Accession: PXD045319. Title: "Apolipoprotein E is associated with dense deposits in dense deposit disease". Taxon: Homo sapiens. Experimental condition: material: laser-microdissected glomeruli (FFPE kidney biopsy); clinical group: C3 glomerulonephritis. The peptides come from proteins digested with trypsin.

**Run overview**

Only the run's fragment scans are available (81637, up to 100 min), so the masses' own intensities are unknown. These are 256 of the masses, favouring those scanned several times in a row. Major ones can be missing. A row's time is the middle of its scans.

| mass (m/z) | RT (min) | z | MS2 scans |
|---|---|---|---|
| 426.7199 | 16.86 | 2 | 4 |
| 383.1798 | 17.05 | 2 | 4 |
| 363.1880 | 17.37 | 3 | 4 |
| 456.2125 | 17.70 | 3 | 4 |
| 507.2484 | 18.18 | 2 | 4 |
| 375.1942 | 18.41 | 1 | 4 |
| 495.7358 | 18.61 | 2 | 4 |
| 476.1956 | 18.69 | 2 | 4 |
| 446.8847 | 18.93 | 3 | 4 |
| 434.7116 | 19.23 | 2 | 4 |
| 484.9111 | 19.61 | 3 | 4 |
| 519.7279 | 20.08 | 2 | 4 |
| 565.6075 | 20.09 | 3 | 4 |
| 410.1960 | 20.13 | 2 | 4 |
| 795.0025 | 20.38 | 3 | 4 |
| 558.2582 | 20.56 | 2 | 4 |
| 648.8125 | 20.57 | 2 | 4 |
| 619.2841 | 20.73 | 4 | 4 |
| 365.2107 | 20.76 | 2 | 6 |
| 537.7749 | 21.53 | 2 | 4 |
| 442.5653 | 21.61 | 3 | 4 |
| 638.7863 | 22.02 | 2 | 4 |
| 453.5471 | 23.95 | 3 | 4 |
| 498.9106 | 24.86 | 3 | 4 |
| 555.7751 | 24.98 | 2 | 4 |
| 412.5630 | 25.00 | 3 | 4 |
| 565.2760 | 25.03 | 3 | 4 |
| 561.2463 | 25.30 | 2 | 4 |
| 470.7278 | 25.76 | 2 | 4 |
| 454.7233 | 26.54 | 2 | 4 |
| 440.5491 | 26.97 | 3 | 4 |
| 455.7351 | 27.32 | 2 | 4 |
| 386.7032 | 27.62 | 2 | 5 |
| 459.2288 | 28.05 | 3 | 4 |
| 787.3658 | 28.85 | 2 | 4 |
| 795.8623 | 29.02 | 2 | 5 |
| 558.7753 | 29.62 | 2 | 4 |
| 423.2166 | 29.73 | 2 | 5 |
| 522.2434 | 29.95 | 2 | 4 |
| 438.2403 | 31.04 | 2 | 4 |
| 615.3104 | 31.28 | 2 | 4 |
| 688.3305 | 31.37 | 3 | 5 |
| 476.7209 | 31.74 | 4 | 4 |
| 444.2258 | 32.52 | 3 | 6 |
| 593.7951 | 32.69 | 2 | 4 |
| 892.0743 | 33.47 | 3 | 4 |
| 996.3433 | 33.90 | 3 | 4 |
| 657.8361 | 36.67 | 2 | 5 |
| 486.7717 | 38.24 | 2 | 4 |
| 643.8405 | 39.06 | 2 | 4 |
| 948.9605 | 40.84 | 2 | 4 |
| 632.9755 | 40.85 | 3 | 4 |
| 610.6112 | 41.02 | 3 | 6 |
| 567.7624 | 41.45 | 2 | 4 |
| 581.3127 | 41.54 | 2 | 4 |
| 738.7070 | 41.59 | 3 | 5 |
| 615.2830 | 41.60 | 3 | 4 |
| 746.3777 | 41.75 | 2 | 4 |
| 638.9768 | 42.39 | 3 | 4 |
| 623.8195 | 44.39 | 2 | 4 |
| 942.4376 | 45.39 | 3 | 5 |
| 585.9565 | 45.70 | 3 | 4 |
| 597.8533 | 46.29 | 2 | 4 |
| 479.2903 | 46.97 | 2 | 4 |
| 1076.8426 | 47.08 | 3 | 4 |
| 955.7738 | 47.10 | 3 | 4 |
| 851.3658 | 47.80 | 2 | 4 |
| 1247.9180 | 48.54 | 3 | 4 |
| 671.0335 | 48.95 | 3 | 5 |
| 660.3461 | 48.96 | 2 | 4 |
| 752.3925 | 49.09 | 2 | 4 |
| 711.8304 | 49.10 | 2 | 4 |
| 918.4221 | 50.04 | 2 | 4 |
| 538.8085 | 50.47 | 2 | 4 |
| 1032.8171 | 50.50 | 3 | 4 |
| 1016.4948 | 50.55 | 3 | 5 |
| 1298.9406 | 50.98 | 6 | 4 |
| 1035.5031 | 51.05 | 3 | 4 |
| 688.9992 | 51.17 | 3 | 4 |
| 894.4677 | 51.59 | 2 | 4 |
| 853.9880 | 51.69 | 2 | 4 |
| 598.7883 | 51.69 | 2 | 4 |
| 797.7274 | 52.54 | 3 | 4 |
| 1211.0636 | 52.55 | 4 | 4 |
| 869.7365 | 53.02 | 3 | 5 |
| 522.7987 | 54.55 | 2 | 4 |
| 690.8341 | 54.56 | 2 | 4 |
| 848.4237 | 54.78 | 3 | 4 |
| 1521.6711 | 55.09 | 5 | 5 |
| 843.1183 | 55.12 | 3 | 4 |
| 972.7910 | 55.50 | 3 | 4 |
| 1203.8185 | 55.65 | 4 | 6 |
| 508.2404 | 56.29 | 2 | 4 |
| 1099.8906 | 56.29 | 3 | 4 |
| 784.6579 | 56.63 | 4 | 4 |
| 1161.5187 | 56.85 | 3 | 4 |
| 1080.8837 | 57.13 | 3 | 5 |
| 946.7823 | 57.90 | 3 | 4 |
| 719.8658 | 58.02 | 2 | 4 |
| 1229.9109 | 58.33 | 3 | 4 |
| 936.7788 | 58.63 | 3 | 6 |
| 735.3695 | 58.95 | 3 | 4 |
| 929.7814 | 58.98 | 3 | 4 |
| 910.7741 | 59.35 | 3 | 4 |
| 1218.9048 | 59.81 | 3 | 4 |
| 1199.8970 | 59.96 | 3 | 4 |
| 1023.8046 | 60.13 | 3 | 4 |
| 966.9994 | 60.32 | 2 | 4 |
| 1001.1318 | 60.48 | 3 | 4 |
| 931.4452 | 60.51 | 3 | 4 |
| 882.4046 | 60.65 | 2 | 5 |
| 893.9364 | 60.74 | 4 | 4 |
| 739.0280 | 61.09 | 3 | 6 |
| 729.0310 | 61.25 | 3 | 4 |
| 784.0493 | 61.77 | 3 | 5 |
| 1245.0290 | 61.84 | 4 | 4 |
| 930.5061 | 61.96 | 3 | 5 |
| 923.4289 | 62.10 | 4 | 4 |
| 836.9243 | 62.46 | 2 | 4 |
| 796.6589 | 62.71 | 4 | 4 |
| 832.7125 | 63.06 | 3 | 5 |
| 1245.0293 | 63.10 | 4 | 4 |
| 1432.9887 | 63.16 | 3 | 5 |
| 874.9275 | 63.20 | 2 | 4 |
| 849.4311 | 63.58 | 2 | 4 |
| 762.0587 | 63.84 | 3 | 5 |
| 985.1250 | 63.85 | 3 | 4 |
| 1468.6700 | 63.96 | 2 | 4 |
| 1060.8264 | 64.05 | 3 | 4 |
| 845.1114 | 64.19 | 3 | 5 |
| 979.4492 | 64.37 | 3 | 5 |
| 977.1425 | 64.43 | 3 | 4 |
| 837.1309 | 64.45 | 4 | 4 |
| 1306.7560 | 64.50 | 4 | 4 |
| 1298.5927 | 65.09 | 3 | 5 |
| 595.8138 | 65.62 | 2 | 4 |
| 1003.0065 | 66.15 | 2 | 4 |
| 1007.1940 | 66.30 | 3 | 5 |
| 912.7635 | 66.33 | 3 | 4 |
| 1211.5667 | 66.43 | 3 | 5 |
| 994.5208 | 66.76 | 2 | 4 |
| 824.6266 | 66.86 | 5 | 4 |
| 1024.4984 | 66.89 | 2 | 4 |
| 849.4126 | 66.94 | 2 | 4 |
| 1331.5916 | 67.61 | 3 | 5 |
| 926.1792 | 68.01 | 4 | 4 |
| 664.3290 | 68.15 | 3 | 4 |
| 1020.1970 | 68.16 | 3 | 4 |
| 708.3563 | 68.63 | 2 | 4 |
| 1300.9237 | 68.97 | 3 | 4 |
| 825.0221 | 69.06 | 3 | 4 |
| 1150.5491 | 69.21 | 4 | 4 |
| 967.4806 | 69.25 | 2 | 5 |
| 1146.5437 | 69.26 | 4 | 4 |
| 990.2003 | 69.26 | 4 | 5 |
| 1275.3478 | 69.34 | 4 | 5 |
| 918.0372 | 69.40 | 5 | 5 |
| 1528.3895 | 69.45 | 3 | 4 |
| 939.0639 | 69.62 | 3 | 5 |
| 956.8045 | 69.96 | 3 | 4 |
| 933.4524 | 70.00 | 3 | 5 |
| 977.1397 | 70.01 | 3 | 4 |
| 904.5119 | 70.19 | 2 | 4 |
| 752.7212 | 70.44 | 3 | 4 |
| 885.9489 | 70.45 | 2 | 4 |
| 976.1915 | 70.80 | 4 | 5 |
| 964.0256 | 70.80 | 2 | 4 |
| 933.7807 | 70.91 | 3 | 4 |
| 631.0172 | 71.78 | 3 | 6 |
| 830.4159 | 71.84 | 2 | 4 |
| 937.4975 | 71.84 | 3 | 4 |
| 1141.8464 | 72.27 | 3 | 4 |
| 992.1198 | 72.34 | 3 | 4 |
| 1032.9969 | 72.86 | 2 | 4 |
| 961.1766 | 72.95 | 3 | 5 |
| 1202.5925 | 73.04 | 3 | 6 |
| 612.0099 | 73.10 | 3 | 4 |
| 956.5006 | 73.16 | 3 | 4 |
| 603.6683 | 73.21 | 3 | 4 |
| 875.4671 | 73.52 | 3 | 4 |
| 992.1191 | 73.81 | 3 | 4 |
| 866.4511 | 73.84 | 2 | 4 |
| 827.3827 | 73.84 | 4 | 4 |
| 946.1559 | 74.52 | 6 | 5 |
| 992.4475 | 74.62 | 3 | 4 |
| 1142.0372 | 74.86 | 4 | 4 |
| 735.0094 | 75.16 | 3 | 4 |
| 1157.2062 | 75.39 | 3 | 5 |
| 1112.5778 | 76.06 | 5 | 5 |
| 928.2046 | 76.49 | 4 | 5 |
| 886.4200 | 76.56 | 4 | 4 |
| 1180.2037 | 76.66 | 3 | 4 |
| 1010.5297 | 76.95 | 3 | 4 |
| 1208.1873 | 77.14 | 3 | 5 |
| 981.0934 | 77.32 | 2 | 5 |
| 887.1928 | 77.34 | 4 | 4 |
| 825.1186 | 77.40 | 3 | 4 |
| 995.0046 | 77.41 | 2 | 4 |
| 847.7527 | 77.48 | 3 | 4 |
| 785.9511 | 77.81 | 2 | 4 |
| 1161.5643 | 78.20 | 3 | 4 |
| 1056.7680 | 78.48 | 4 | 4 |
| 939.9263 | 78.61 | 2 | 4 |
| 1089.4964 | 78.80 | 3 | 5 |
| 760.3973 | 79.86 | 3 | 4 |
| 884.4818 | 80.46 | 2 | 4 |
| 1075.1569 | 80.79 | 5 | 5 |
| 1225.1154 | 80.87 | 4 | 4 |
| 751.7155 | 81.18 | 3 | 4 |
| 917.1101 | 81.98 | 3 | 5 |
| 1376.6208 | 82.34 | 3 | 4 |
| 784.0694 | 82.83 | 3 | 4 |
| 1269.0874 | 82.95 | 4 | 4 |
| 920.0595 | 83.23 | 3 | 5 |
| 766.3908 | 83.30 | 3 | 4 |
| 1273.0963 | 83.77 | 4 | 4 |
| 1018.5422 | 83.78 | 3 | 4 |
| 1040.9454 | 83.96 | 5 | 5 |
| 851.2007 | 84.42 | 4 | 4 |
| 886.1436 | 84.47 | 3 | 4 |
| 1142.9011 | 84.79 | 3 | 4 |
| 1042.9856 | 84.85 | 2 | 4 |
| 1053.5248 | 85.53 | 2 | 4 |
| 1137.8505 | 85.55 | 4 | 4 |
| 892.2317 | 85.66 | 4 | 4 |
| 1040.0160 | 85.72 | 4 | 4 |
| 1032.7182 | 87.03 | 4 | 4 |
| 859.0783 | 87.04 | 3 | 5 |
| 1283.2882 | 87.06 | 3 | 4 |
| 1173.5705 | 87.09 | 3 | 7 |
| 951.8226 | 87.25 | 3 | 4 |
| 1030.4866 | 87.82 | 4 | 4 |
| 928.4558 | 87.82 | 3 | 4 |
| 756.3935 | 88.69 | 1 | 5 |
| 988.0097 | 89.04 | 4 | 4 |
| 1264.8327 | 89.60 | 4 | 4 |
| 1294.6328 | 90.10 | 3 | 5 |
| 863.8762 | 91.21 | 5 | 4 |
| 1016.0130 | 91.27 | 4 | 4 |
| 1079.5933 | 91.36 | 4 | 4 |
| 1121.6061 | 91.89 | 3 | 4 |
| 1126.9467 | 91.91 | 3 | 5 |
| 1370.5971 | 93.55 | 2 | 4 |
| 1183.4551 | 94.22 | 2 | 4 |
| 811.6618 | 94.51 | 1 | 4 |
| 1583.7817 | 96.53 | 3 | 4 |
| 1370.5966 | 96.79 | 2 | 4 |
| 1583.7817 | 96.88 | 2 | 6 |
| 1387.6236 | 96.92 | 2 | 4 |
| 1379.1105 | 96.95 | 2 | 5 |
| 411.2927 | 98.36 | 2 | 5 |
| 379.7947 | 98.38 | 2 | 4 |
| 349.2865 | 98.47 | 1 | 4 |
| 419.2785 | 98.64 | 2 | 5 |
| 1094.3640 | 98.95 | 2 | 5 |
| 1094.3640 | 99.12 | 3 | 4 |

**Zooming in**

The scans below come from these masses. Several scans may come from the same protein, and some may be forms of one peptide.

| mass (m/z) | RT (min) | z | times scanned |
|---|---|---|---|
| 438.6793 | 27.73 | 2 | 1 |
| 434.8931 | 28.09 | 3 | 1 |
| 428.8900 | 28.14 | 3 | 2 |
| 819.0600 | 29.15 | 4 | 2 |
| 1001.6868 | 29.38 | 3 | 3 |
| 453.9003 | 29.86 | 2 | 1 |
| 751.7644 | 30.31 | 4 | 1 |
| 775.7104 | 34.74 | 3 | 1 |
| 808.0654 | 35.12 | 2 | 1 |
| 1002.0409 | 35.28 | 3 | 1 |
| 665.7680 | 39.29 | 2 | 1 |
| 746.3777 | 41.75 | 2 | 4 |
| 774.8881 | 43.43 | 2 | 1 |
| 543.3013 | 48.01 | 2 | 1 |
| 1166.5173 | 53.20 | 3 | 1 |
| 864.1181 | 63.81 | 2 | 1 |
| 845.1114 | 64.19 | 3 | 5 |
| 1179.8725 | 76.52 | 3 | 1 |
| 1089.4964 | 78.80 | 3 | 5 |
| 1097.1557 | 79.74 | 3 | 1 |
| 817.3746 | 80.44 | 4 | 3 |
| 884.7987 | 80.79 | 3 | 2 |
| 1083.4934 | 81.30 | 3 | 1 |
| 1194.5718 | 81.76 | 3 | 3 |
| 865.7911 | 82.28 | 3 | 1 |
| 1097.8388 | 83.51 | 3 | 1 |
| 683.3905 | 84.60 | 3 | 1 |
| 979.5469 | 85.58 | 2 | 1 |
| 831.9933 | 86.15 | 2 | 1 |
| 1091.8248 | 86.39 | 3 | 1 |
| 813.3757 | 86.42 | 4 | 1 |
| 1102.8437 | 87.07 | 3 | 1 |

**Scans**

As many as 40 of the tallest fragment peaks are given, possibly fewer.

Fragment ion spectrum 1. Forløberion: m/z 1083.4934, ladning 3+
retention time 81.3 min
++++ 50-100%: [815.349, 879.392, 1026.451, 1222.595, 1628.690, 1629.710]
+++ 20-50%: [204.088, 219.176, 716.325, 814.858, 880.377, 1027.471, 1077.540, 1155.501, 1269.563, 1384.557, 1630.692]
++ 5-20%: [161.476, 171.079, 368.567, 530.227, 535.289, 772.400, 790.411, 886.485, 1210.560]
Peak annotations: 716.325 y6 | 772.400 b8-H2O | 790.411 b8 | 814.858 y13^2+ | 879.392 y7 | 886.485 b9-NH3 | 1026.451 y8 | 1155.501 y9 | 1222.595 b12 | 1269.563 y10 | 1384.557 y11 | 1628.690 y13
Rank 1: TAGYGINILGM(ox)DPLSTPFDNEFYNGLC(cam)N(-nh3)R [20%] or TAGYGINILGM(ox)DPLSTPFDNEFYN(-nh3)GLC(cam)NR [15%]
Positional isomers that this scan does not fully resolve.
From: Complement component C9 (C9, P02748), if the peptide is right

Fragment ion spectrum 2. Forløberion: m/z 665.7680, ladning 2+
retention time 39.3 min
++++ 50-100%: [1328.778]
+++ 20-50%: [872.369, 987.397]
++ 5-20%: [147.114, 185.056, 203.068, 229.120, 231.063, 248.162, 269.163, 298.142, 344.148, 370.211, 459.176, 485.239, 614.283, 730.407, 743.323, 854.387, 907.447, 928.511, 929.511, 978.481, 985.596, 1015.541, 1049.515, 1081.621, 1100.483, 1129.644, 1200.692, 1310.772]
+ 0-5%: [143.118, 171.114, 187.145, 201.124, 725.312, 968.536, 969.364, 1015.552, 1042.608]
Peak annotations: 203.068 a2 | 231.063 b2 | 269.163 y2 | 344.148 b3 | 370.211 y3 | 459.176 b4 | 485.239 y4 | 614.283 y5 | 725.312 y6-H2O | 743.323 y6 | 872.369 y7 | 987.397 y8 | 1100.483 y9
Rank 1: DDLDEEEDTHL [99%]
From: Podocalyxin (PODXL, O00592)

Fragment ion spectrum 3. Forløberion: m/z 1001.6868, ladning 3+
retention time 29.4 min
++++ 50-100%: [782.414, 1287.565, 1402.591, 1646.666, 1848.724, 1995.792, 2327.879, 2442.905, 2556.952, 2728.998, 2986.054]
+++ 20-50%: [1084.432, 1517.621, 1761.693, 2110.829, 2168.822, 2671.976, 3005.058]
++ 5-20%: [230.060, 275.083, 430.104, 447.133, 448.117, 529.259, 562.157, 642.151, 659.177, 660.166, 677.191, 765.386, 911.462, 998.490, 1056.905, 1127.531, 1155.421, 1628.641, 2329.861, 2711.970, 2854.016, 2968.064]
Peak annotations: 275.083 b2 | 430.104 b4-NH3 | 447.133 b4 | 448.117 int DC(cam)GD | 529.259 y4 | 659.177 b6-NH3 | 765.386 y6-NH3 | 782.414 y6 | 911.462 y7 | 998.490 y8 | 1084.432 y18^2+ | 1127.531 y9 | 1287.565 y10 | 1402.591 y11 | 1517.621 y12 | 1628.641 y13-H2O | 1646.666 y13 | 1761.693 y14 | 1848.724 y15 | 1995.792 y16 | 2110.829 y17 | 2327.879 y19 | 2442.905 y20 | 2556.952 y21 | 2671.976 y22 | 2711.970 y23-NH3 | 2728.998 y23
Rank 1: C(cam)NGDNDC(cam)GDFSDEDDC(cam)ESEPRPPC(cam)R [99%]
From: Complement component C9 (C9, P02748)

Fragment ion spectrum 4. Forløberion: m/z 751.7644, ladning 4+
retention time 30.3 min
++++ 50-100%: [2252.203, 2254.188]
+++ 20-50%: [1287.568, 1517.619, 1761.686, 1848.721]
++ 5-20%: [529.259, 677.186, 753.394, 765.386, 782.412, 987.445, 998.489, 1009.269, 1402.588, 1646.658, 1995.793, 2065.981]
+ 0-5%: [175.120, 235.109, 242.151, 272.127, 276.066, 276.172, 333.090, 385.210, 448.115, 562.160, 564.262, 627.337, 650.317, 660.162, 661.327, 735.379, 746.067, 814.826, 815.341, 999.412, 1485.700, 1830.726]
Compared with scan 3, the neutral mass is about 0.99 Da heavier. Shared peaks include scan 3's y8, y10, y11, y12, y13, y14, y15 and y16. Moved by the same mass: that scan's b2 to 276.066, b4 to 448.115.
Peak annotations: 175.120 y1 | 235.109 int FS | 276.066 b2 | 333.090 b3 | 448.115 b4 | 529.259 y4 | 562.160 b5 | 660.162 b6-NH3 | 677.186 b6 | 765.386 y6-NH3 | 782.412 y6 | 814.826 y13-H2O^2+ | 998.489 y8 | 1009.269 b9 | 1287.568 y10 | 1402.588 y11 | 1517.619 y12 | 1646.658 y13 | 1761.686 y14 | 1830.726 y15-H2O | 1848.721 y15 | 1995.793 y16
Rank 1: C(cam)N(deam)GDNDC(cam)GDFSDEDDC(cam)ESEPRPPC(cam)R [99%]
From: Complement component C9 (C9, P02748)

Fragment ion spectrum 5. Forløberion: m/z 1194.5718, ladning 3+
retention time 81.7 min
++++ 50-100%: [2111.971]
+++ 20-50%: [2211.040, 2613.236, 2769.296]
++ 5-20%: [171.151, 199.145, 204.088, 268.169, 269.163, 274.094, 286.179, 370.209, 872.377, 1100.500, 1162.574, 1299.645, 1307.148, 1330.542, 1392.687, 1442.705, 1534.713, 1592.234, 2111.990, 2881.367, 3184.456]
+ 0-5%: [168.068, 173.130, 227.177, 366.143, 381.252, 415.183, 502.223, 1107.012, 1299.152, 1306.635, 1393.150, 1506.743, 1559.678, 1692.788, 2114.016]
Against scan 2, this peptide measures about 2251.17 Da heavier. The peaks in common include that scan's y2, y3 and y7.
Peak annotations: 171.151 a2 | 199.145 b2 | 268.169 b3-H2O | 269.163 y2 | 286.179 b3 | 370.209 y3 | 381.252 b4-H2O | 415.183 int LN(deam)GE | 872.377 y7 | 1162.574 y20^2+ | 1330.542 y11 | 1534.713 y27^2+ | 1559.678 y13 | 1592.234 y28^2+ | 2111.971 y18 | 2211.040 y19 | 2769.296 y24
Rank 1: VVSLN(deam)GELGDSWIVPLDNLTKDDLDEEEDTHL [85%]
From: Podocalyxin (PODXL, O00592)

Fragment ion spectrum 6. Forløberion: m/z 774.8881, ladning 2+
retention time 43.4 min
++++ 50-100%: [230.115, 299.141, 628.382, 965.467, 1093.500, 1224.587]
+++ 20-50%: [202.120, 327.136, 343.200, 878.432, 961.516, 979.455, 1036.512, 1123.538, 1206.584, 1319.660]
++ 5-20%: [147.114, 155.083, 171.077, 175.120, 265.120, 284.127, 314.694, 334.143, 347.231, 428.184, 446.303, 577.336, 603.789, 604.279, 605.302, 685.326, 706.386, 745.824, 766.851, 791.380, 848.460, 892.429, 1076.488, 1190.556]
Peak annotations: 175.120 y1 | 202.120 a2 | 230.115 b2 | 343.200 b3 | 603.789 y11^2+ | 605.302 y5 | 791.380 y7 | 892.429 y8 | 979.455 y9 | 1076.488 y10-NH3 | 1093.500 y10 | 1206.584 y11 | 1319.660 y12
Rank 1: (cam)-TALINSTGEEVAMR [60%]
From: Prelamin-A/C (LMNA, P02545), if the peptide is right

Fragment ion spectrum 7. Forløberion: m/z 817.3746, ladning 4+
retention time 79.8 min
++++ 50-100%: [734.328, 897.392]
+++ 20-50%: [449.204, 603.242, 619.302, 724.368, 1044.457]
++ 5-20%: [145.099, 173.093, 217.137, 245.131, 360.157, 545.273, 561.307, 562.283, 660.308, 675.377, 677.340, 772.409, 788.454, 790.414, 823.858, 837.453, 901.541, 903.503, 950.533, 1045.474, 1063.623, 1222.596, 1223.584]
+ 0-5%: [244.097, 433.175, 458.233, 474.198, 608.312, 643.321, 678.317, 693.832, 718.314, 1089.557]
Peak annotations: 145.099 a2 | 173.093 b2 | 217.137 int PF-CO | 244.097 int NE | 245.131 int PF | 360.157 int PFD | 433.175 int LGM(ox)D | 449.204 y7^2+ | 474.198 int PFDN | 545.273 b6-H2O | 562.283 y4 | 603.242 int PFDNE | 619.302 y5 | 660.308 b7-NH3 | 677.340 b7 | 734.328 y6 | 772.409 b8-H2O | 790.414 b8 | 823.858 y13^2+ | 897.392 y7 | 903.503 b9 | 1044.457 y8 | 1089.557 b11-H2O | 1222.596 b12
Rank 1: TAGYGINILGM(ox)DPLSTPFDNEFYN(deam)GLC(cam)NR [75%] or TAGYGINILGMDP(ox)LSTPFDNEFYN(deam)GLC(cam)NR [15%]
Positional isomers that this scan does not fully resolve.
From: Complement component C9 (C9, P02748)

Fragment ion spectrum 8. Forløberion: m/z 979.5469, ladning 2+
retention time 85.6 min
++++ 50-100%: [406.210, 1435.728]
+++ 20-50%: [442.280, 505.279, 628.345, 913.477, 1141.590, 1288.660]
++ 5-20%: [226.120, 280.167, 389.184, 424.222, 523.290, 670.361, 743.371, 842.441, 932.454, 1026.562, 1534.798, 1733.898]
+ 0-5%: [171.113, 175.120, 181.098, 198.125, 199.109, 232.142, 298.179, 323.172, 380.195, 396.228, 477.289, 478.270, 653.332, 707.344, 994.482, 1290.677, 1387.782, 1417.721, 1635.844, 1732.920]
Peak annotations: none made
Rank 1: unidentified

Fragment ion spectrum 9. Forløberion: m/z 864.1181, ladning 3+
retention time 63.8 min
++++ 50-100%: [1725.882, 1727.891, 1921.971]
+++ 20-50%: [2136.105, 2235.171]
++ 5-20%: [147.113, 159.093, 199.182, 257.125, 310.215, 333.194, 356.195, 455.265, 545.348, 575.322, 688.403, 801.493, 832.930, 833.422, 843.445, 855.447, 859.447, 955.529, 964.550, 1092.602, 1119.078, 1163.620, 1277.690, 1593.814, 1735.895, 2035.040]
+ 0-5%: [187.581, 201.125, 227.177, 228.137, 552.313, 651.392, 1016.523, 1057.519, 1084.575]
Peak annotations: 147.113 y1 | 159.093 Imm-W | 201.125 int VT | 228.137 int QV | 257.125 b3 | 333.194 y2 | 356.195 b4 | 455.265 b5 | 545.348 y4 | 651.392 b7-H2O | 832.930 y16^2+ | 859.447 y17-H2O^2+ | 955.529 y8 | 1593.814 y15 | 1735.895 y17 | 1921.971 y18 | 2035.040 y19 | 2136.105 y20 | 2235.171 y21
Rank 1: AGQVVTIWAAGAGATH(cam)SPPTDLVWK [65%]
From: Prelamin-A/C (LMNA, P02545), if the peptide is right

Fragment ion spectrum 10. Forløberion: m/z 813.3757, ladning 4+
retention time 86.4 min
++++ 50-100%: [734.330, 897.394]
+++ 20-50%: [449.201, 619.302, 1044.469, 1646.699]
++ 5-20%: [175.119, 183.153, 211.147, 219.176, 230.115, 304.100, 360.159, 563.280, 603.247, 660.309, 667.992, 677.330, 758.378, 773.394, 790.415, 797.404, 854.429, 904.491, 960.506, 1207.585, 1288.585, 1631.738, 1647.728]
Peak annotations: 175.119 y1 | 211.147 int PL | 230.115 b3 | 304.100 int GMD | 360.159 int PFD | 449.201 y3 | 603.247 int PFDNE | 619.302 y5 | 660.309 b7-NH3 | 677.330 b7 | 734.330 y6 | 773.394 b8-NH3 | 790.415 b8 | 897.394 y7 | 1044.469 y8 | 1646.699 y13
Rank 1: TAGYGINILGMDPLSTPFDNEFYN(deam)GLC(cam)NR [90%]
From: Complement component C9 (C9, P02748)

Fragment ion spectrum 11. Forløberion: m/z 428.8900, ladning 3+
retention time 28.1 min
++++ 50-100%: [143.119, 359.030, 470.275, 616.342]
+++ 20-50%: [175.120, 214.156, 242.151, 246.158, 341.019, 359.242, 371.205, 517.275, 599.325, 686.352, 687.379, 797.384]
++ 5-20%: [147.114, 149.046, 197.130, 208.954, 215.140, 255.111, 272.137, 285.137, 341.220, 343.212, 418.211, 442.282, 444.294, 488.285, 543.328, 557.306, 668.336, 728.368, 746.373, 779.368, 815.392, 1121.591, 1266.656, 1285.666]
Peak annotations: 175.120 y1 | 246.158 y2 | 255.111 b2-NH3 | 272.137 b2 | 343.212 a3 | 359.242 y3 | 371.205 b3 | 442.282 a4 | 470.275 b4 | 488.285 y4 | 557.306 y5 | 668.336 y6-H2O | 686.352 y6 | 728.368 b6 | 779.368 b7-H2O | 797.384 b7 | 815.392 y7
Rank 1: DRVVEES(-h2o)ELAR [90%]
From: Complement component C9 (C9, P02748)

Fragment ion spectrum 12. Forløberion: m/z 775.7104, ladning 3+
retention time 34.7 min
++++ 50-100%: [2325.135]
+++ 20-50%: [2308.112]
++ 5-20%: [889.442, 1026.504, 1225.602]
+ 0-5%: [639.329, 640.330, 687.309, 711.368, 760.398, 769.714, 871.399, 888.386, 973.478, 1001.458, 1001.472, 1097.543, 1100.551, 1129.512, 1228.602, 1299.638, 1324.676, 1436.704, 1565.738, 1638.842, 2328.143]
Peak annotations: 687.309 b6 | 760.398 y6 | 769.714 parent-H2O^3+ | 888.386 b8 | 889.442 y7 | 973.478 a9 | 1001.458 b9 | 1026.504 y8 | 1097.543 y9 | 1100.551 b10 | 1225.602 y11 | 1228.602 b12 | 1299.638 b13 | 1324.676 y12 | 1436.704 b14 | 1565.738 b15 | 1638.842 y15 | 2325.135 parent
Rank 1: QSAERN(deam)SNLVGAAHEELQQSR [25%] or Q(deam)SAERNSNLVGAAHEELQQSR [15%]
Positional isomers that this scan does not fully resolve.
From: Prelamin-A/C (LMNA, P02545), if the peptide is right

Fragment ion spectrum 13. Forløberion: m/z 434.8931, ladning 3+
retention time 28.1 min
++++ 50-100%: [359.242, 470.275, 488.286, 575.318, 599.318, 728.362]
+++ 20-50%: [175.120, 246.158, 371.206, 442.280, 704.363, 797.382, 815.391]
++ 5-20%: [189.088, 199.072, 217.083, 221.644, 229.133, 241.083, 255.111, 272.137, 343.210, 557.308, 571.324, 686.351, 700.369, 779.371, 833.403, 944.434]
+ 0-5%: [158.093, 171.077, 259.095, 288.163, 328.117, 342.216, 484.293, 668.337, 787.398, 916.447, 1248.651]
Compared with scan 11, the neutral mass is about 18.01 Da heavier. The peaks in common include that scan's b2, b3, b4, b6, y1, y2, y3 and y4. Shifted by that mass: that scan's b7 to 815.391, y5 to 575.318, y6 to 704.363, y7 to 833.403.
Peak annotations: 158.093 y1-NH3 | 175.120 y1 | 189.088 int ES-CO | 199.072 int ES-H2O | 217.083 int ES | 229.133 y2-NH3 | 241.083 int EE-H2O | 246.158 y2 | 255.111 b2-NH3 | 259.095 int EE | 272.137 b2 | 288.163 y5^2+ | 342.216 y3-NH3 | 343.210 a3 | 359.242 y3 | 371.206 b3 | 442.280 a4 | 470.275 b4 | 484.293 int RVVE | 488.286 y4 | 557.308 y5-H2O | 571.324 a5 | 575.318 y5 | 599.318 b5 | 686.351 y6-H2O | 700.369 a6 | 704.363 y6 | 728.362 b6 | 787.398 a7 | 797.382 b7-H2O | 815.391 b7 | 833.403 y7 | 916.447 a8 | 944.434 b8
Rank 1: DRVVEESELAR [99%]
From: Complement component C9 (C9, P02748)

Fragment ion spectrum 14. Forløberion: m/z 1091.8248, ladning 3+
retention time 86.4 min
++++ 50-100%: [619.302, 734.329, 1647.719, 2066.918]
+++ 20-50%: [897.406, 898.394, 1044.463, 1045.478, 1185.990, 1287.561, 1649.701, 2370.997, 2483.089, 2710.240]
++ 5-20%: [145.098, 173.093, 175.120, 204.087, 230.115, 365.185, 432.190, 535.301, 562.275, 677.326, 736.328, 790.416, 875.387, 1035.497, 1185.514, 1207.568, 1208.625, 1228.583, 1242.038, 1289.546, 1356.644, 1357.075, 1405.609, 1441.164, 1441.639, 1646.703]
Peak annotations: 145.098 a2 | 173.093 b2 | 175.120 y1 | 230.115 b3 | 432.190 b5-H2O | 562.275 y4 | 619.302 y5 | 677.326 b7 | 790.416 b8 | 1185.990 y20^2+ | 1441.164 y25^2+ | 2370.997 y20
Rank 1: TAGYGINILGMDPLSTPFDNEFYNGLC(cam)NR plus an aluminium ion in place of three protons (+23.958 Da), site not determined [40%]
From: Complement component C9 (C9, P02748), if the peptide is right

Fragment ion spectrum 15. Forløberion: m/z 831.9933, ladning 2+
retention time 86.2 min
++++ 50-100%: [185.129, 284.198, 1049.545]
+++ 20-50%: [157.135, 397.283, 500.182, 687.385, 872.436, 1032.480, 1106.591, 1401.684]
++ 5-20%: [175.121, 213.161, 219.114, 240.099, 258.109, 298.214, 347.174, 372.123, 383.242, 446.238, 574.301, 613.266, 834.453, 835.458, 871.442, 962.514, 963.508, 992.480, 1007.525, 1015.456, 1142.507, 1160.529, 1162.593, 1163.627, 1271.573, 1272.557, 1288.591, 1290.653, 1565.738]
Peak annotations: none made
Rank 1: no confident match

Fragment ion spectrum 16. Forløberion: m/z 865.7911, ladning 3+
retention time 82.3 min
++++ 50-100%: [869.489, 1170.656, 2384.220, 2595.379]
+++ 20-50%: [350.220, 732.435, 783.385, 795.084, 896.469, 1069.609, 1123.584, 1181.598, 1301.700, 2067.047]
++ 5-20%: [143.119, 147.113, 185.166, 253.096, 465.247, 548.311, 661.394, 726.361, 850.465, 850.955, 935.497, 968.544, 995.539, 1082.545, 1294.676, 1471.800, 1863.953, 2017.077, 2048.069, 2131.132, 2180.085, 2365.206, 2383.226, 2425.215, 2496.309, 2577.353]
Peak annotations: 147.113 y1 | 185.166 a2 | 253.096 int HD | 350.220 b3 | 465.247 b4 | 548.311 y5 | 661.394 y6 | 726.361 b6 | 732.435 y7 | 783.385 b7 | 795.084 y22^3+ | 850.465 y16^2+ | 869.489 y8 | 896.469 b8 | 995.539 b9 | 1069.609 y10 | 1123.584 y21^2+ | 1170.656 y11 | 1181.598 b11 | 1294.676 b12 | 1301.700 y12 | 1471.800 y14 | 1863.953 b17 | 2017.077 y19 | 2048.069 b19 | 2131.132 y20 | 2365.206 y22-H2O | 2383.226 y22 | 2496.309 y23 | 2595.379 parent
Rank 1: VIHDNFGIVEGLMTTVHAITATQK [99%]
From: Glyceraldehyde-3-phosphate dehydrogenase (GAPDH, P04406)

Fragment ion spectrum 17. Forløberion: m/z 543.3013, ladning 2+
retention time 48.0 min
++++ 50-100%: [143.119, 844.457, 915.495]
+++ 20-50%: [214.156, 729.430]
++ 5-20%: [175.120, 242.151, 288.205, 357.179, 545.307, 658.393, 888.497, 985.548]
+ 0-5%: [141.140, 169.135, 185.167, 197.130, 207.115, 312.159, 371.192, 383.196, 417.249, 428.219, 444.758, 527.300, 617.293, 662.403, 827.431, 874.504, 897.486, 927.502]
Peak annotations: 143.119 a1 | 175.120 y1 | 214.156 a2 | 242.151 b2 | 288.205 y2 | 357.179 b3 | 417.249 y3 | 428.219 b4 | 527.300 y4-H2O | 545.307 y4 | 658.393 y5 | 729.430 y6 | 827.431 y7-NH3 | 844.457 y7 | 897.486 y8-H2O | 915.495 y8
Rank 1: (cam)-LADALQELR [85%]
From: Prelamin-A/C (LMNA, P02545)

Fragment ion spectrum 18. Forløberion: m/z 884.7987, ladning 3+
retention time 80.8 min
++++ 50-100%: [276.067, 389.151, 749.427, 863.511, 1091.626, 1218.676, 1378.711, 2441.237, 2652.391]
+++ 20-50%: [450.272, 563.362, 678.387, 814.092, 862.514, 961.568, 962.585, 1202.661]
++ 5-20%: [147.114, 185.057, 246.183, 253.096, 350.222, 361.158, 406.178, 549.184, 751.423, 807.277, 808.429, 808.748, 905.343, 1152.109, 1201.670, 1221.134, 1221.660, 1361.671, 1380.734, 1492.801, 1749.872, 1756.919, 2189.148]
Peak annotations: none made
Rank 1: unknown

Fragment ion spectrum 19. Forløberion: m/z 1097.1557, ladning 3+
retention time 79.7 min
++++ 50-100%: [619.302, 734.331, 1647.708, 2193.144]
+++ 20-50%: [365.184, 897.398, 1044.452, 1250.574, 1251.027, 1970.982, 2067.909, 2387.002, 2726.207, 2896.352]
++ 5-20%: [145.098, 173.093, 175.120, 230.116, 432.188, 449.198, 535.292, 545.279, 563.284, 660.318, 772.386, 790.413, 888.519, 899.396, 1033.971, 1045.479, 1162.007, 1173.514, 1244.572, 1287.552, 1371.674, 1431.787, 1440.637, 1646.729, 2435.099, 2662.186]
Peak annotations: 145.098 a2 | 173.093 b2 | 175.120 y1 | 230.116 b3 | 432.188 b5-H2O | 449.198 y3 | 535.292 a6 | 545.279 b6-H2O | 563.284 b6 | 619.302 y5 | 772.386 b8-H2O | 790.413 b8 | 1440.637 y25-NH3^2+ | 2067.909 y17 | 2387.002 y20
Rank 1: TAGYGINILGM(ox)DPLSTPFDNEFYNGLC(cam)NR, carrying an aluminium ion in place of three protons (+23.958 Da) at an undetermined site [25%] or TAGYGINILGMDP(ox)LSTPFDNEFYNGLC(cam)NR, carrying an aluminium ion in place of three protons (+23.958 Da) at an undetermined site [10%]
Positional isomers that this scan does not fully resolve.
From: Complement component C9 (C9, P02748), if the peptide is right

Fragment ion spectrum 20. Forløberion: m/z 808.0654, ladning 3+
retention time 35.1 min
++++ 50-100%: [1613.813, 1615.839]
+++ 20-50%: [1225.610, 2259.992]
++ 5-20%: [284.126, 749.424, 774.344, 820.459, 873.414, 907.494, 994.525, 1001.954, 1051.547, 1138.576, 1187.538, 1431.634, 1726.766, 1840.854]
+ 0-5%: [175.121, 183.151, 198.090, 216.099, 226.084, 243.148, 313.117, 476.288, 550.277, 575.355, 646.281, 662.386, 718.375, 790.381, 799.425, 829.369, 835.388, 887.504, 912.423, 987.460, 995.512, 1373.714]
Peak annotations: 175.121 y1 | 198.090 b2-H2O | 216.099 b2 | 476.288 y4 | 575.355 y5 | 646.281 b8 | 662.386 y6 | 718.375 y15^2+ | 749.424 y7 | 774.344 b9 | 820.459 y8 | 873.414 b10 | 907.494 y9 | 912.423 b11-H2O | 987.460 b12 | 994.525 y10 | 1051.547 y11 | 1138.576 y12 | 1225.610 y13
Rank 1: (cam)-ASASGSGAQVGGPISSGSSASSVTVTR [70%]
From: Prelamin-A/C (LMNA, P02545), if the peptide is right

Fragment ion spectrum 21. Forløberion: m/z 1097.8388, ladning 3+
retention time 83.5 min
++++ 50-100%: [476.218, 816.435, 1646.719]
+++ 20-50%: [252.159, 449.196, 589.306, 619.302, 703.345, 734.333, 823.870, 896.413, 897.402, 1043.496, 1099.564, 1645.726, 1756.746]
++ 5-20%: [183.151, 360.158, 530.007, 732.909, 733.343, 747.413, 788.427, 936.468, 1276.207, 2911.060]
Peak annotations: 360.158 int PFD | 449.196 y3 | 476.218 b5 | 589.306 b6 | 619.302 y5 | 703.345 b7 | 733.343 y6 | 816.435 b8 | 896.413 y7 | 1043.496 y8 | 1645.726 y13
Rank 1: (+26)-TAGYGINILGM(ox)DPLSTPFDNEFYNGLC(cam)NR [20%] or (+26)-TAGYGINILGMDP(ox)LSTPFDNEFYNGLC(cam)NR [15%]
Positional isomers that this scan does not fully resolve.
From: Complement component C9 (C9, P02748), if the peptide is right

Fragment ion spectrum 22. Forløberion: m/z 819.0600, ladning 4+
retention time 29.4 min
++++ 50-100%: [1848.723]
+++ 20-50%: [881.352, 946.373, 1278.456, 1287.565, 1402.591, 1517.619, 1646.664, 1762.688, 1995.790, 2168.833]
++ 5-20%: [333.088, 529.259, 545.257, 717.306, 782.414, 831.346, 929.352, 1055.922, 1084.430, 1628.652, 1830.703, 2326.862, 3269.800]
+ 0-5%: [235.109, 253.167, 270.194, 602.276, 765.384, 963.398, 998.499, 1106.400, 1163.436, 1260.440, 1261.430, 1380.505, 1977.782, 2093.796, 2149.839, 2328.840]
Relative to scan 4, this peptide measures about 269.18 Da heavier. Shared peaks include that scan's y6, y8, y10, y11, y12, y13, y15 and y16. Moved by the same mass: scan 4's b2 to 545.257 (b4 here), b3 to 602.276 (b5 here), b4 to 717.306 (b6 here), b5 to 831.346 (b7 here), b6 to 946.373 (b8 here).
Peak annotations: 235.109 int FS | 253.167 b2-NH3 | 270.194 b2 | 333.088 int C(cam)N(deam)G | 529.259 y4 | 545.257 b4 | 602.276 b5 | 717.306 b6 | 765.384 y6-NH3 | 782.414 y6 | 831.346 b7 | 881.352 y14^2+ | 929.352 b8-NH3 | 946.373 b8 | 998.499 y8 | 1055.922 y17^2+ | 1084.430 y18^2+ | 1106.400 b9 | 1163.436 b10 | 1260.440 b11-H2O | 1261.430 b11-NH3 | 1278.456 b11 | 1287.565 y10 | 1402.591 y11 | 1517.619 y12 | 1628.652 y13-H2O | 1646.664 y13 | 1830.703 y15-H2O | 1848.723 y15 | 1977.782 y16-H2O | 1995.790 y16 | 2093.796 y17-NH3 | 2149.839 y18-H2O
Rank 1: LRC(cam)N(deam)GDNDC(cam)GDFSDEDDC(cam)ESEPRPPC(cam)R [98%]
From: Complement component C9 (C9, P02748)

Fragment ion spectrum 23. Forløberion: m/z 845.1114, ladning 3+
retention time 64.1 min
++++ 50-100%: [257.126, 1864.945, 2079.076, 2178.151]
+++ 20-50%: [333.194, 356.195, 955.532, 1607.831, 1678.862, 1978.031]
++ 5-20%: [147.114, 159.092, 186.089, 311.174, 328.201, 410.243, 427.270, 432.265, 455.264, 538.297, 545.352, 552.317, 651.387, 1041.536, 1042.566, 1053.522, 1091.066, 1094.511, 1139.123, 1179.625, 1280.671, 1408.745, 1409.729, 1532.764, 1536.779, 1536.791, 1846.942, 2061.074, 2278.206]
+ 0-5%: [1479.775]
Peak annotations: 147.114 y1 | 159.092 Imm-W | 186.089 int GQ | 257.126 b3 | 328.201 a4 | 333.194 y2 | 356.195 b4 | 427.270 a5 | 432.265 y3 | 455.264 b5 | 538.297 b6-H2O | 545.352 y4 | 651.387 b7-H2O | 955.532 y8 | 1042.566 y9 | 1139.123 y22^2+ | 1179.625 y10 | 1280.671 y11 | 1479.775 y14 | 1536.779 y15 | 1607.831 y16 | 1678.862 y17 | 1846.942 y18-H2O | 1864.945 y18 | 1978.031 y19 | 2061.074 y20-H2O | 2079.076 y20 | 2178.151 y21
Rank 1: AGQVVTIWAAGAGATHSPPTDLVWK [99%]
From: Prelamin-A/C (LMNA, P02545)

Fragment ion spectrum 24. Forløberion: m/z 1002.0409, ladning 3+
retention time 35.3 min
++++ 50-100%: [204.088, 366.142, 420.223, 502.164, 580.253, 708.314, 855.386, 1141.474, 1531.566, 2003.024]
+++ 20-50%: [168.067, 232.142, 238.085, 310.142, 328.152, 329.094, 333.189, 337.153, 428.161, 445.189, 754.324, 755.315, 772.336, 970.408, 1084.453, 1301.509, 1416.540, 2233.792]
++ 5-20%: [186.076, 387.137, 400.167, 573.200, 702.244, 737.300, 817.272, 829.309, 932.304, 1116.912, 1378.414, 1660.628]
Peak annotations: 232.142 y2 | 310.142 int PTE-H2O | 328.152 int PTE | 329.094 b2-NH3 | 333.189 y3 | 387.137 int EPC(cam) | 420.223 y4 | 428.161 b3-NH3 | 445.189 b3 | 502.164 int PC(cam)ED | 573.200 int PC(cam)EDA | 580.253 y5 | 702.244 int PC(cam)EDAE | 708.314 y6 | 754.324 b6-H2O | 755.315 b6-NH3 | 772.336 b6 | 855.386 y7 | 970.408 y8 | 1084.453 y9 | 1116.912 y19^2+ | 1141.474 y10 | 1301.509 y11 | 1416.540 y12 | 1531.566 y13 | 1660.628 y14
Rank 1: (cam)-QC(cam)VPTEPC(cam)EDAEDDC(cam)GNDFQC(cam)STGR [45%]
From: Complement component C9 (C9, P02748), if the peptide is right

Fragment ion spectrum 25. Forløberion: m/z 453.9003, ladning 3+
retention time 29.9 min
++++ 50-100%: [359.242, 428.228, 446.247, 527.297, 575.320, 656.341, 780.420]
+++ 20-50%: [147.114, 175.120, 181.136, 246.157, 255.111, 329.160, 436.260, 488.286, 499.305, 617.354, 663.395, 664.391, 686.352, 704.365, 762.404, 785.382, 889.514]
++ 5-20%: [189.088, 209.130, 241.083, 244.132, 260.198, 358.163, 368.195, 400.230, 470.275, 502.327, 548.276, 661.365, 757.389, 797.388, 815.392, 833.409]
Against scan 13, this peptide measures about 57.02 Da heavier. The peaks in common include that scan's y1, y2, y3, y4, y5, y6 and y7. Moved by the same mass: that scan's b2 to 329.160, b3 to 428.228, b4 to 527.297, b5 to 656.341, b6 to 785.382.
Peak annotations: 175.120 y1 | 246.157 y2 | 329.160 b2 | 358.163 int VEE | 359.242 y3 | 400.230 a3 | 428.228 b3 | 470.275 y4-H2O | 488.286 y4 | 499.305 a4 | 527.297 b4 | 575.320 y5 | 656.341 b5 | 686.352 y6-H2O | 704.365 y6 | 757.389 a6 | 785.382 b6 | 815.392 y7-H2O | 833.409 y7
Rank 1: (cam)-DRVVEESELAR [75%]
From: Complement component C9 (C9, P02748), if the peptide is right

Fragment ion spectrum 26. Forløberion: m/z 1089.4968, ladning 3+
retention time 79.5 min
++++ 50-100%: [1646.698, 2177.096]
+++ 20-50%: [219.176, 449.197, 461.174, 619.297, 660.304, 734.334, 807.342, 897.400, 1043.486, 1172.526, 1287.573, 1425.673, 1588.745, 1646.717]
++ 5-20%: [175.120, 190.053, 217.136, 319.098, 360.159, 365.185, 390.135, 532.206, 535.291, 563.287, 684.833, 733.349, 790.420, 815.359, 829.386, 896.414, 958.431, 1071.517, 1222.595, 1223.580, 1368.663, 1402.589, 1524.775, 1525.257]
Against scan 10, this peptide measures about 15.99 Da heavier. The peaks in common include scan 10's b8, y1, y3, y5 and y13.
Peak annotations: 175.120 y1 | 360.159 int PFD | 449.197 y3 | 535.291 a6 | 563.287 b6 | 619.297 y5 | 660.304 b7-NH3 | 733.349 y6 | 790.420 b8 | 896.414 y7 | 1043.486 y8 | 1172.526 y9 | 1222.595 b12 | 1287.573 y10 | 1402.589 y11 | 1646.698 y13
Rank 1: TAGYGINILGM(ox)DPLSTPFDN(deam)EFYNGLC(cam)NR [85%]
From: Complement component C9 (C9, P02748)

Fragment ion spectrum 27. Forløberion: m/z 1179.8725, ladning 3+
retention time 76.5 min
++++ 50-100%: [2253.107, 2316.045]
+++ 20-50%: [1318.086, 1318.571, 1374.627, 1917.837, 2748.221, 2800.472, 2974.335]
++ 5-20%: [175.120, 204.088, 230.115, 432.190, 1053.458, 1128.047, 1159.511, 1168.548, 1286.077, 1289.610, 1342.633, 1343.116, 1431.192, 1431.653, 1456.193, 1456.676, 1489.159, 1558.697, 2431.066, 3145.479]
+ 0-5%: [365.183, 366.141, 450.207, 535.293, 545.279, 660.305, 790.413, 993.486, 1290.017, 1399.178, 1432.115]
Compared with scan 26, this peptide measures about 271.13 Da heavier. The peaks in common include that scan's b8 and y1. Shifted by that mass: that scan's y10 to 1558.697 (y12 here), y13 to 1917.837 (y15 here).
Peak annotations: 175.120 y1 | 230.115 b3 | 432.190 b5-H2O | 450.207 b5 | 545.279 b6-H2O | 660.305 b7-NH3 | 790.413 b8 | 1053.458 y17^2+ | 1286.077 y22-CH4SO^2+ | 1318.086 y22^2+ | 1374.627 y23^2+ | 1558.697 y12 | 1917.837 y15 | 2316.045 y19 | 2431.066 y20 | 2748.221 y23 | 3145.479 y27
Rank 1: TAGYGINILGM(ox)DPLSTPFDNEFYN(deam)GLC(cam)NRDR [60%] or TAGYGINILGM(ox)DPLSTPFDNEFYNGLC(cam)N(deam)RDR [15%] or TAGYGINILGM(ox)DPLSTPFDN(deam)EFYNGLC(cam)NRDR [10%]
Positional isomers that this scan does not fully resolve.
From: Complement component C9 (C9, P02748)

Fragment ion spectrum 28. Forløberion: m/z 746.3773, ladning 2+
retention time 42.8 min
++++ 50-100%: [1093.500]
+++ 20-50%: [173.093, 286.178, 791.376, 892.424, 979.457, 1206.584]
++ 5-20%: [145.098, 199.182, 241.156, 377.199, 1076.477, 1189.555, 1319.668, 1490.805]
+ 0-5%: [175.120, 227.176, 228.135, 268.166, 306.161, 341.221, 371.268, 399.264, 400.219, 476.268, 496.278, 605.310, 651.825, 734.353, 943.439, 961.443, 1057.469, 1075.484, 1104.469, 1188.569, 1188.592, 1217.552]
Peak annotations: 145.098 a2 | 173.093 b2 | 175.120 y1 | 199.182 int LI-CO | 227.176 int LI | 228.135 int IN | 268.166 b3-H2O | 286.178 b3 | 306.161 y2 | 341.221 int LIN | 371.268 a4 | 377.199 y3 | 399.264 b4 | 476.268 y4 | 496.278 b5-NH3 | 605.310 y5 | 651.825 y12-NH3^2+ | 734.353 y6 | 791.376 y7 | 892.424 y8 | 961.443 y9-H2O | 979.457 y9 | 1075.484 y10-H2O | 1076.477 y10-NH3 | 1093.500 y10 | 1188.569 y11-H2O | 1189.555 y11-NH3 | 1206.584 y11 | 1319.668 y12
Rank 1: TALINSTGEEVAMR [99%]
From: Prelamin-A/C (LMNA, P02545)

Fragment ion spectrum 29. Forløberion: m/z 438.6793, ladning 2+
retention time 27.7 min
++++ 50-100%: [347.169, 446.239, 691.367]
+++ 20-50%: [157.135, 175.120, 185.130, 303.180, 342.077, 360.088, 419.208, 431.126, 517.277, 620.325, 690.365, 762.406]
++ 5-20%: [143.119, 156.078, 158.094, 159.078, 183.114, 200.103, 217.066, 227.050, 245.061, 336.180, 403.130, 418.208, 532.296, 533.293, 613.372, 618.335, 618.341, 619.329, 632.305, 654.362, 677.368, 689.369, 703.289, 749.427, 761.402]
Peak annotations: 158.094 y1-NH3 | 175.120 y1 | 217.066 a2 | 227.050 b2-H2O | 245.061 b2 | 342.077 b3-H2O | 347.169 y3 | 360.088 b3 | 403.130 a4 | 431.126 b4 | 446.239 y4 | 517.277 y5 | 632.305 y6
Rank 1: C(pyrocam)TDAVGDR [75%]
From: Complement component C9 (C9, P02748), if the peptide is right

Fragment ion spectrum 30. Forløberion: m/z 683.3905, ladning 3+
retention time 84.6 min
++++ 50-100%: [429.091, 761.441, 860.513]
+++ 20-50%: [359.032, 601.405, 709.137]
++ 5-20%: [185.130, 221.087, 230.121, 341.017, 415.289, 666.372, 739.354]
Peak annotations: 185.130 b2 | 601.405 y5 | 761.441 y6 | 860.513 y7
Rank 1: IALQGTLLNTYVC(cam)SILIR [60%]
From: Gap junction alpha-5 protein (GJA5, P36382), if the peptide is right

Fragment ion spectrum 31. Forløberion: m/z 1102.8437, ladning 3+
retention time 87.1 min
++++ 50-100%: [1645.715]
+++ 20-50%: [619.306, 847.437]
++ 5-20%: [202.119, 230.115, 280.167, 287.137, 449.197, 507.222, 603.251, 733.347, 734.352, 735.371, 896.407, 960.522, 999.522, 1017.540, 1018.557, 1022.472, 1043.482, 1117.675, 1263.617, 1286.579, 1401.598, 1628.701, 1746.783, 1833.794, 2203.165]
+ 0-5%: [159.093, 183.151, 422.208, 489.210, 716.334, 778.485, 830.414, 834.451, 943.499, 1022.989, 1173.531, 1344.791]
Relative to scan 26, this peptide measures about 40.04 Da heavier. Recurring here: scan 26's y3, y5, y6, y7 and y8.
Peak annotations: 202.119 a2 | 230.115 b2 | 287.137 b3 | 449.197 y3 | 489.210 b5-H2O | 507.222 b5 | 619.306 y5 | 716.334 b7-H2O | 733.347 y6 | 734.352 b7 | 830.414 b8-NH3 | 847.437 b8 | 896.407 y7 | 943.499 b9-NH3 | 960.522 b9 | 999.522 b10-H2O | 1017.540 b10 | 1022.472 y17^2+ | 1043.482 y8 | 1263.617 b12 | 1286.579 y10 | 1401.598 y11 | 1628.701 y13-NH3 | 1645.715 y13 | 1746.783 y14 | 1833.794 y15
Rank 1: (cam)-TAGYGINILGMDPLSTPFDNEFYNGLC(cam)NR [65%]
From: Complement component C9 (C9, P02748), if the peptide is right

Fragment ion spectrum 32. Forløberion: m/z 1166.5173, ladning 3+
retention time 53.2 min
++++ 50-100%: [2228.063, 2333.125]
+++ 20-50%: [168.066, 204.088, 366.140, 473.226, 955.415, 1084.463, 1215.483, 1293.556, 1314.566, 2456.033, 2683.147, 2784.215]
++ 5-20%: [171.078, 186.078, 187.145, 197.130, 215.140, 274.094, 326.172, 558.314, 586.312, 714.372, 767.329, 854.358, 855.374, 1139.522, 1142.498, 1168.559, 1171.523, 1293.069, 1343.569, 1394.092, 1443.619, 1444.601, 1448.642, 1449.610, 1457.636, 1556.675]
Peak annotations: 187.145 a2 | 197.130 b2-H2O | 215.140 b2 | 326.172 b3-H2O | 473.226 b4 | 558.314 a5 | 586.312 b5 | 714.372 b6 | 767.329 y6 | 854.358 y7 | 955.415 y8 | 1084.463 y9 | 1142.498 y19^2+ | 1215.483 y10 | 1314.566 y11 | 1443.619 y12 | 1556.675 y13 | 2683.147 y23 | 2784.215 y24
Rank 1: LTEELQTVENGYHDNPTLEVMETSSEM(ox)QEK [90%]
From: Podocalyxin (PODXL, O00592)

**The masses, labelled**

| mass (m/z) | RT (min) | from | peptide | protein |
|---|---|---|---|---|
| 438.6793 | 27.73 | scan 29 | C(pyrocam)TDAVGDR (uncertain) | C9, if the peptide is right |
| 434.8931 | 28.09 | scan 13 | DRVVEESELAR | C9 |
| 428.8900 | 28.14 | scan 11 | DRVVEES(-h2o)ELAR | C9 |
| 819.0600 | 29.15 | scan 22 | LRC(cam)N(deam)GDNDC(cam)GDFSDEDDC(cam)ESEPRPPC(cam)R | C9 |
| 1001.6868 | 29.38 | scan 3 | C(cam)NGDNDC(cam)GDFSDEDDC(cam)ESEPRPPC(cam)R | C9 |
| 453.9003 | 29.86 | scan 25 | (cam)-DRVVEESELAR (uncertain) | C9, if the peptide is right |
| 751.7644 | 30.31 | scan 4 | C(cam)N(deam)GDNDC(cam)GDFSDEDDC(cam)ESEPRPPC(cam)R | C9 |
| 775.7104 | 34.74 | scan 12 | QSAERN(deam)SNLVGAAHEELQQSR (only a guess) | LMNA, if the peptide is right |
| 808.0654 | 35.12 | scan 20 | (cam)-ASASGSGAQVGGPISSGSSASSVTVTR (uncertain) | LMNA, if the peptide is right |
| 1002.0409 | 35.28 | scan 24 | (cam)-QC(cam)VPTEPC(cam)EDAEDDC(cam)GNDFQC(cam)STGR (only a guess) | C9, if the peptide is right |
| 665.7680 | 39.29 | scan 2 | DDLDEEEDTHL | PODXL |
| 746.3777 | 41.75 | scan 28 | TALINSTGEEVAMR | LMNA |
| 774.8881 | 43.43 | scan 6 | (cam)-TALINSTGEEVAMR (uncertain) | LMNA, if the peptide is right |
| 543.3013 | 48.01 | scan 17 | (cam)-LADALQELR | LMNA |
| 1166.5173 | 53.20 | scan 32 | LTEELQTVENGYHDNPTLEVMETSSEM(ox)QEK | PODXL |
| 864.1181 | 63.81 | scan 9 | AGQVVTIWAAGAGATH(cam)SPPTDLVWK (uncertain) | LMNA, if the peptide is right |
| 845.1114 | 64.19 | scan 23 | AGQVVTIWAAGAGATHSPPTDLVWK | LMNA |
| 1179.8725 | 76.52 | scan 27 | TAGYGINILGM(ox)DPLSTPFDNEFYN(deam)GLC(cam)NRDR (site uncertain) | C9 |
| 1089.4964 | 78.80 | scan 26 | TAGYGINILGM(ox)DPLSTPFDN(deam)EFYNGLC(cam)NR | C9 |
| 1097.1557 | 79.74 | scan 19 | TAGYGINILGM(ox)DPLSTPFDNEFYNGLC(cam)NR, carrying an aluminium ion in place of three protons (+23.958 Da) at an undetermined site (only a guess) | C9, if the peptide is right |
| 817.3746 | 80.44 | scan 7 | TAGYGINILGM(ox)DPLSTPFDNEFYN(deam)GLC(cam)NR (site uncertain) | C9 |
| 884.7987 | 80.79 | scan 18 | unknown | - |
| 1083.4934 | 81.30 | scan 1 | TAGYGINILGM(ox)DPLSTPFDNEFYNGLC(cam)N(-nh3)R (only a guess) | C9, if the peptide is right |
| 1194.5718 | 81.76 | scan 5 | VVSLN(deam)GELGDSWIVPLDNLTKDDLDEEEDTHL | PODXL |
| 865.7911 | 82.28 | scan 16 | VIHDNFGIVEGLMTTVHAITATQK | GAPDH |
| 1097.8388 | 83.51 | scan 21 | (+26)-TAGYGINILGM(ox)DPLSTPFDNEFYNGLC(cam)NR (only a guess) | C9, if the peptide is right |
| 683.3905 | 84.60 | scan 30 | IALQGTLLNTYVC(cam)SILIR (uncertain) | GJA5, if the peptide is right |
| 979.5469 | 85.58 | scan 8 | unknown | - |
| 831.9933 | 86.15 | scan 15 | unknown | - |
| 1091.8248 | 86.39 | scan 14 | TAGYGINILGMDPLSTPFDNEFYNGLC(cam)NR plus an aluminium ion in place of three protons (+23.958 Da), site not determined (only a guess) | C9, if the peptide is right |
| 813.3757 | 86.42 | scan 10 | TAGYGINILGMDPLSTPFDNEFYN(deam)GLC(cam)NR | C9 |
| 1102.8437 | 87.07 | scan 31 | (cam)-TAGYGINILGMDPLSTPFDNEFYNGLC(cam)NR (uncertain) | C9, if the peptide is right |

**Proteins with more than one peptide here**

- Scans 2, 5 and 32: 3 peptides of Podocalyxin (PODXL, O00592). These scans cover residues 496-525 and 527-558 of its 558 residues.
- Scans 3, 4, 7, 10, 11, 13, 22, 26 and 27: 5 peptides of Complement component C9 (C9, P02748). These scans cover residues 117-185 of its 559 residues. Scans 1, 14, 19, 21, 24, 25, 29 and 31 may belong here too.
- Scans 17, 23 and 28: 3 peptides of Prelamin-A/C (LMNA, P02545). These scans cover residues 241-249, 491-515 and 528-541 of its 664 residues. Scans 6, 9, 12 and 20 may belong here too.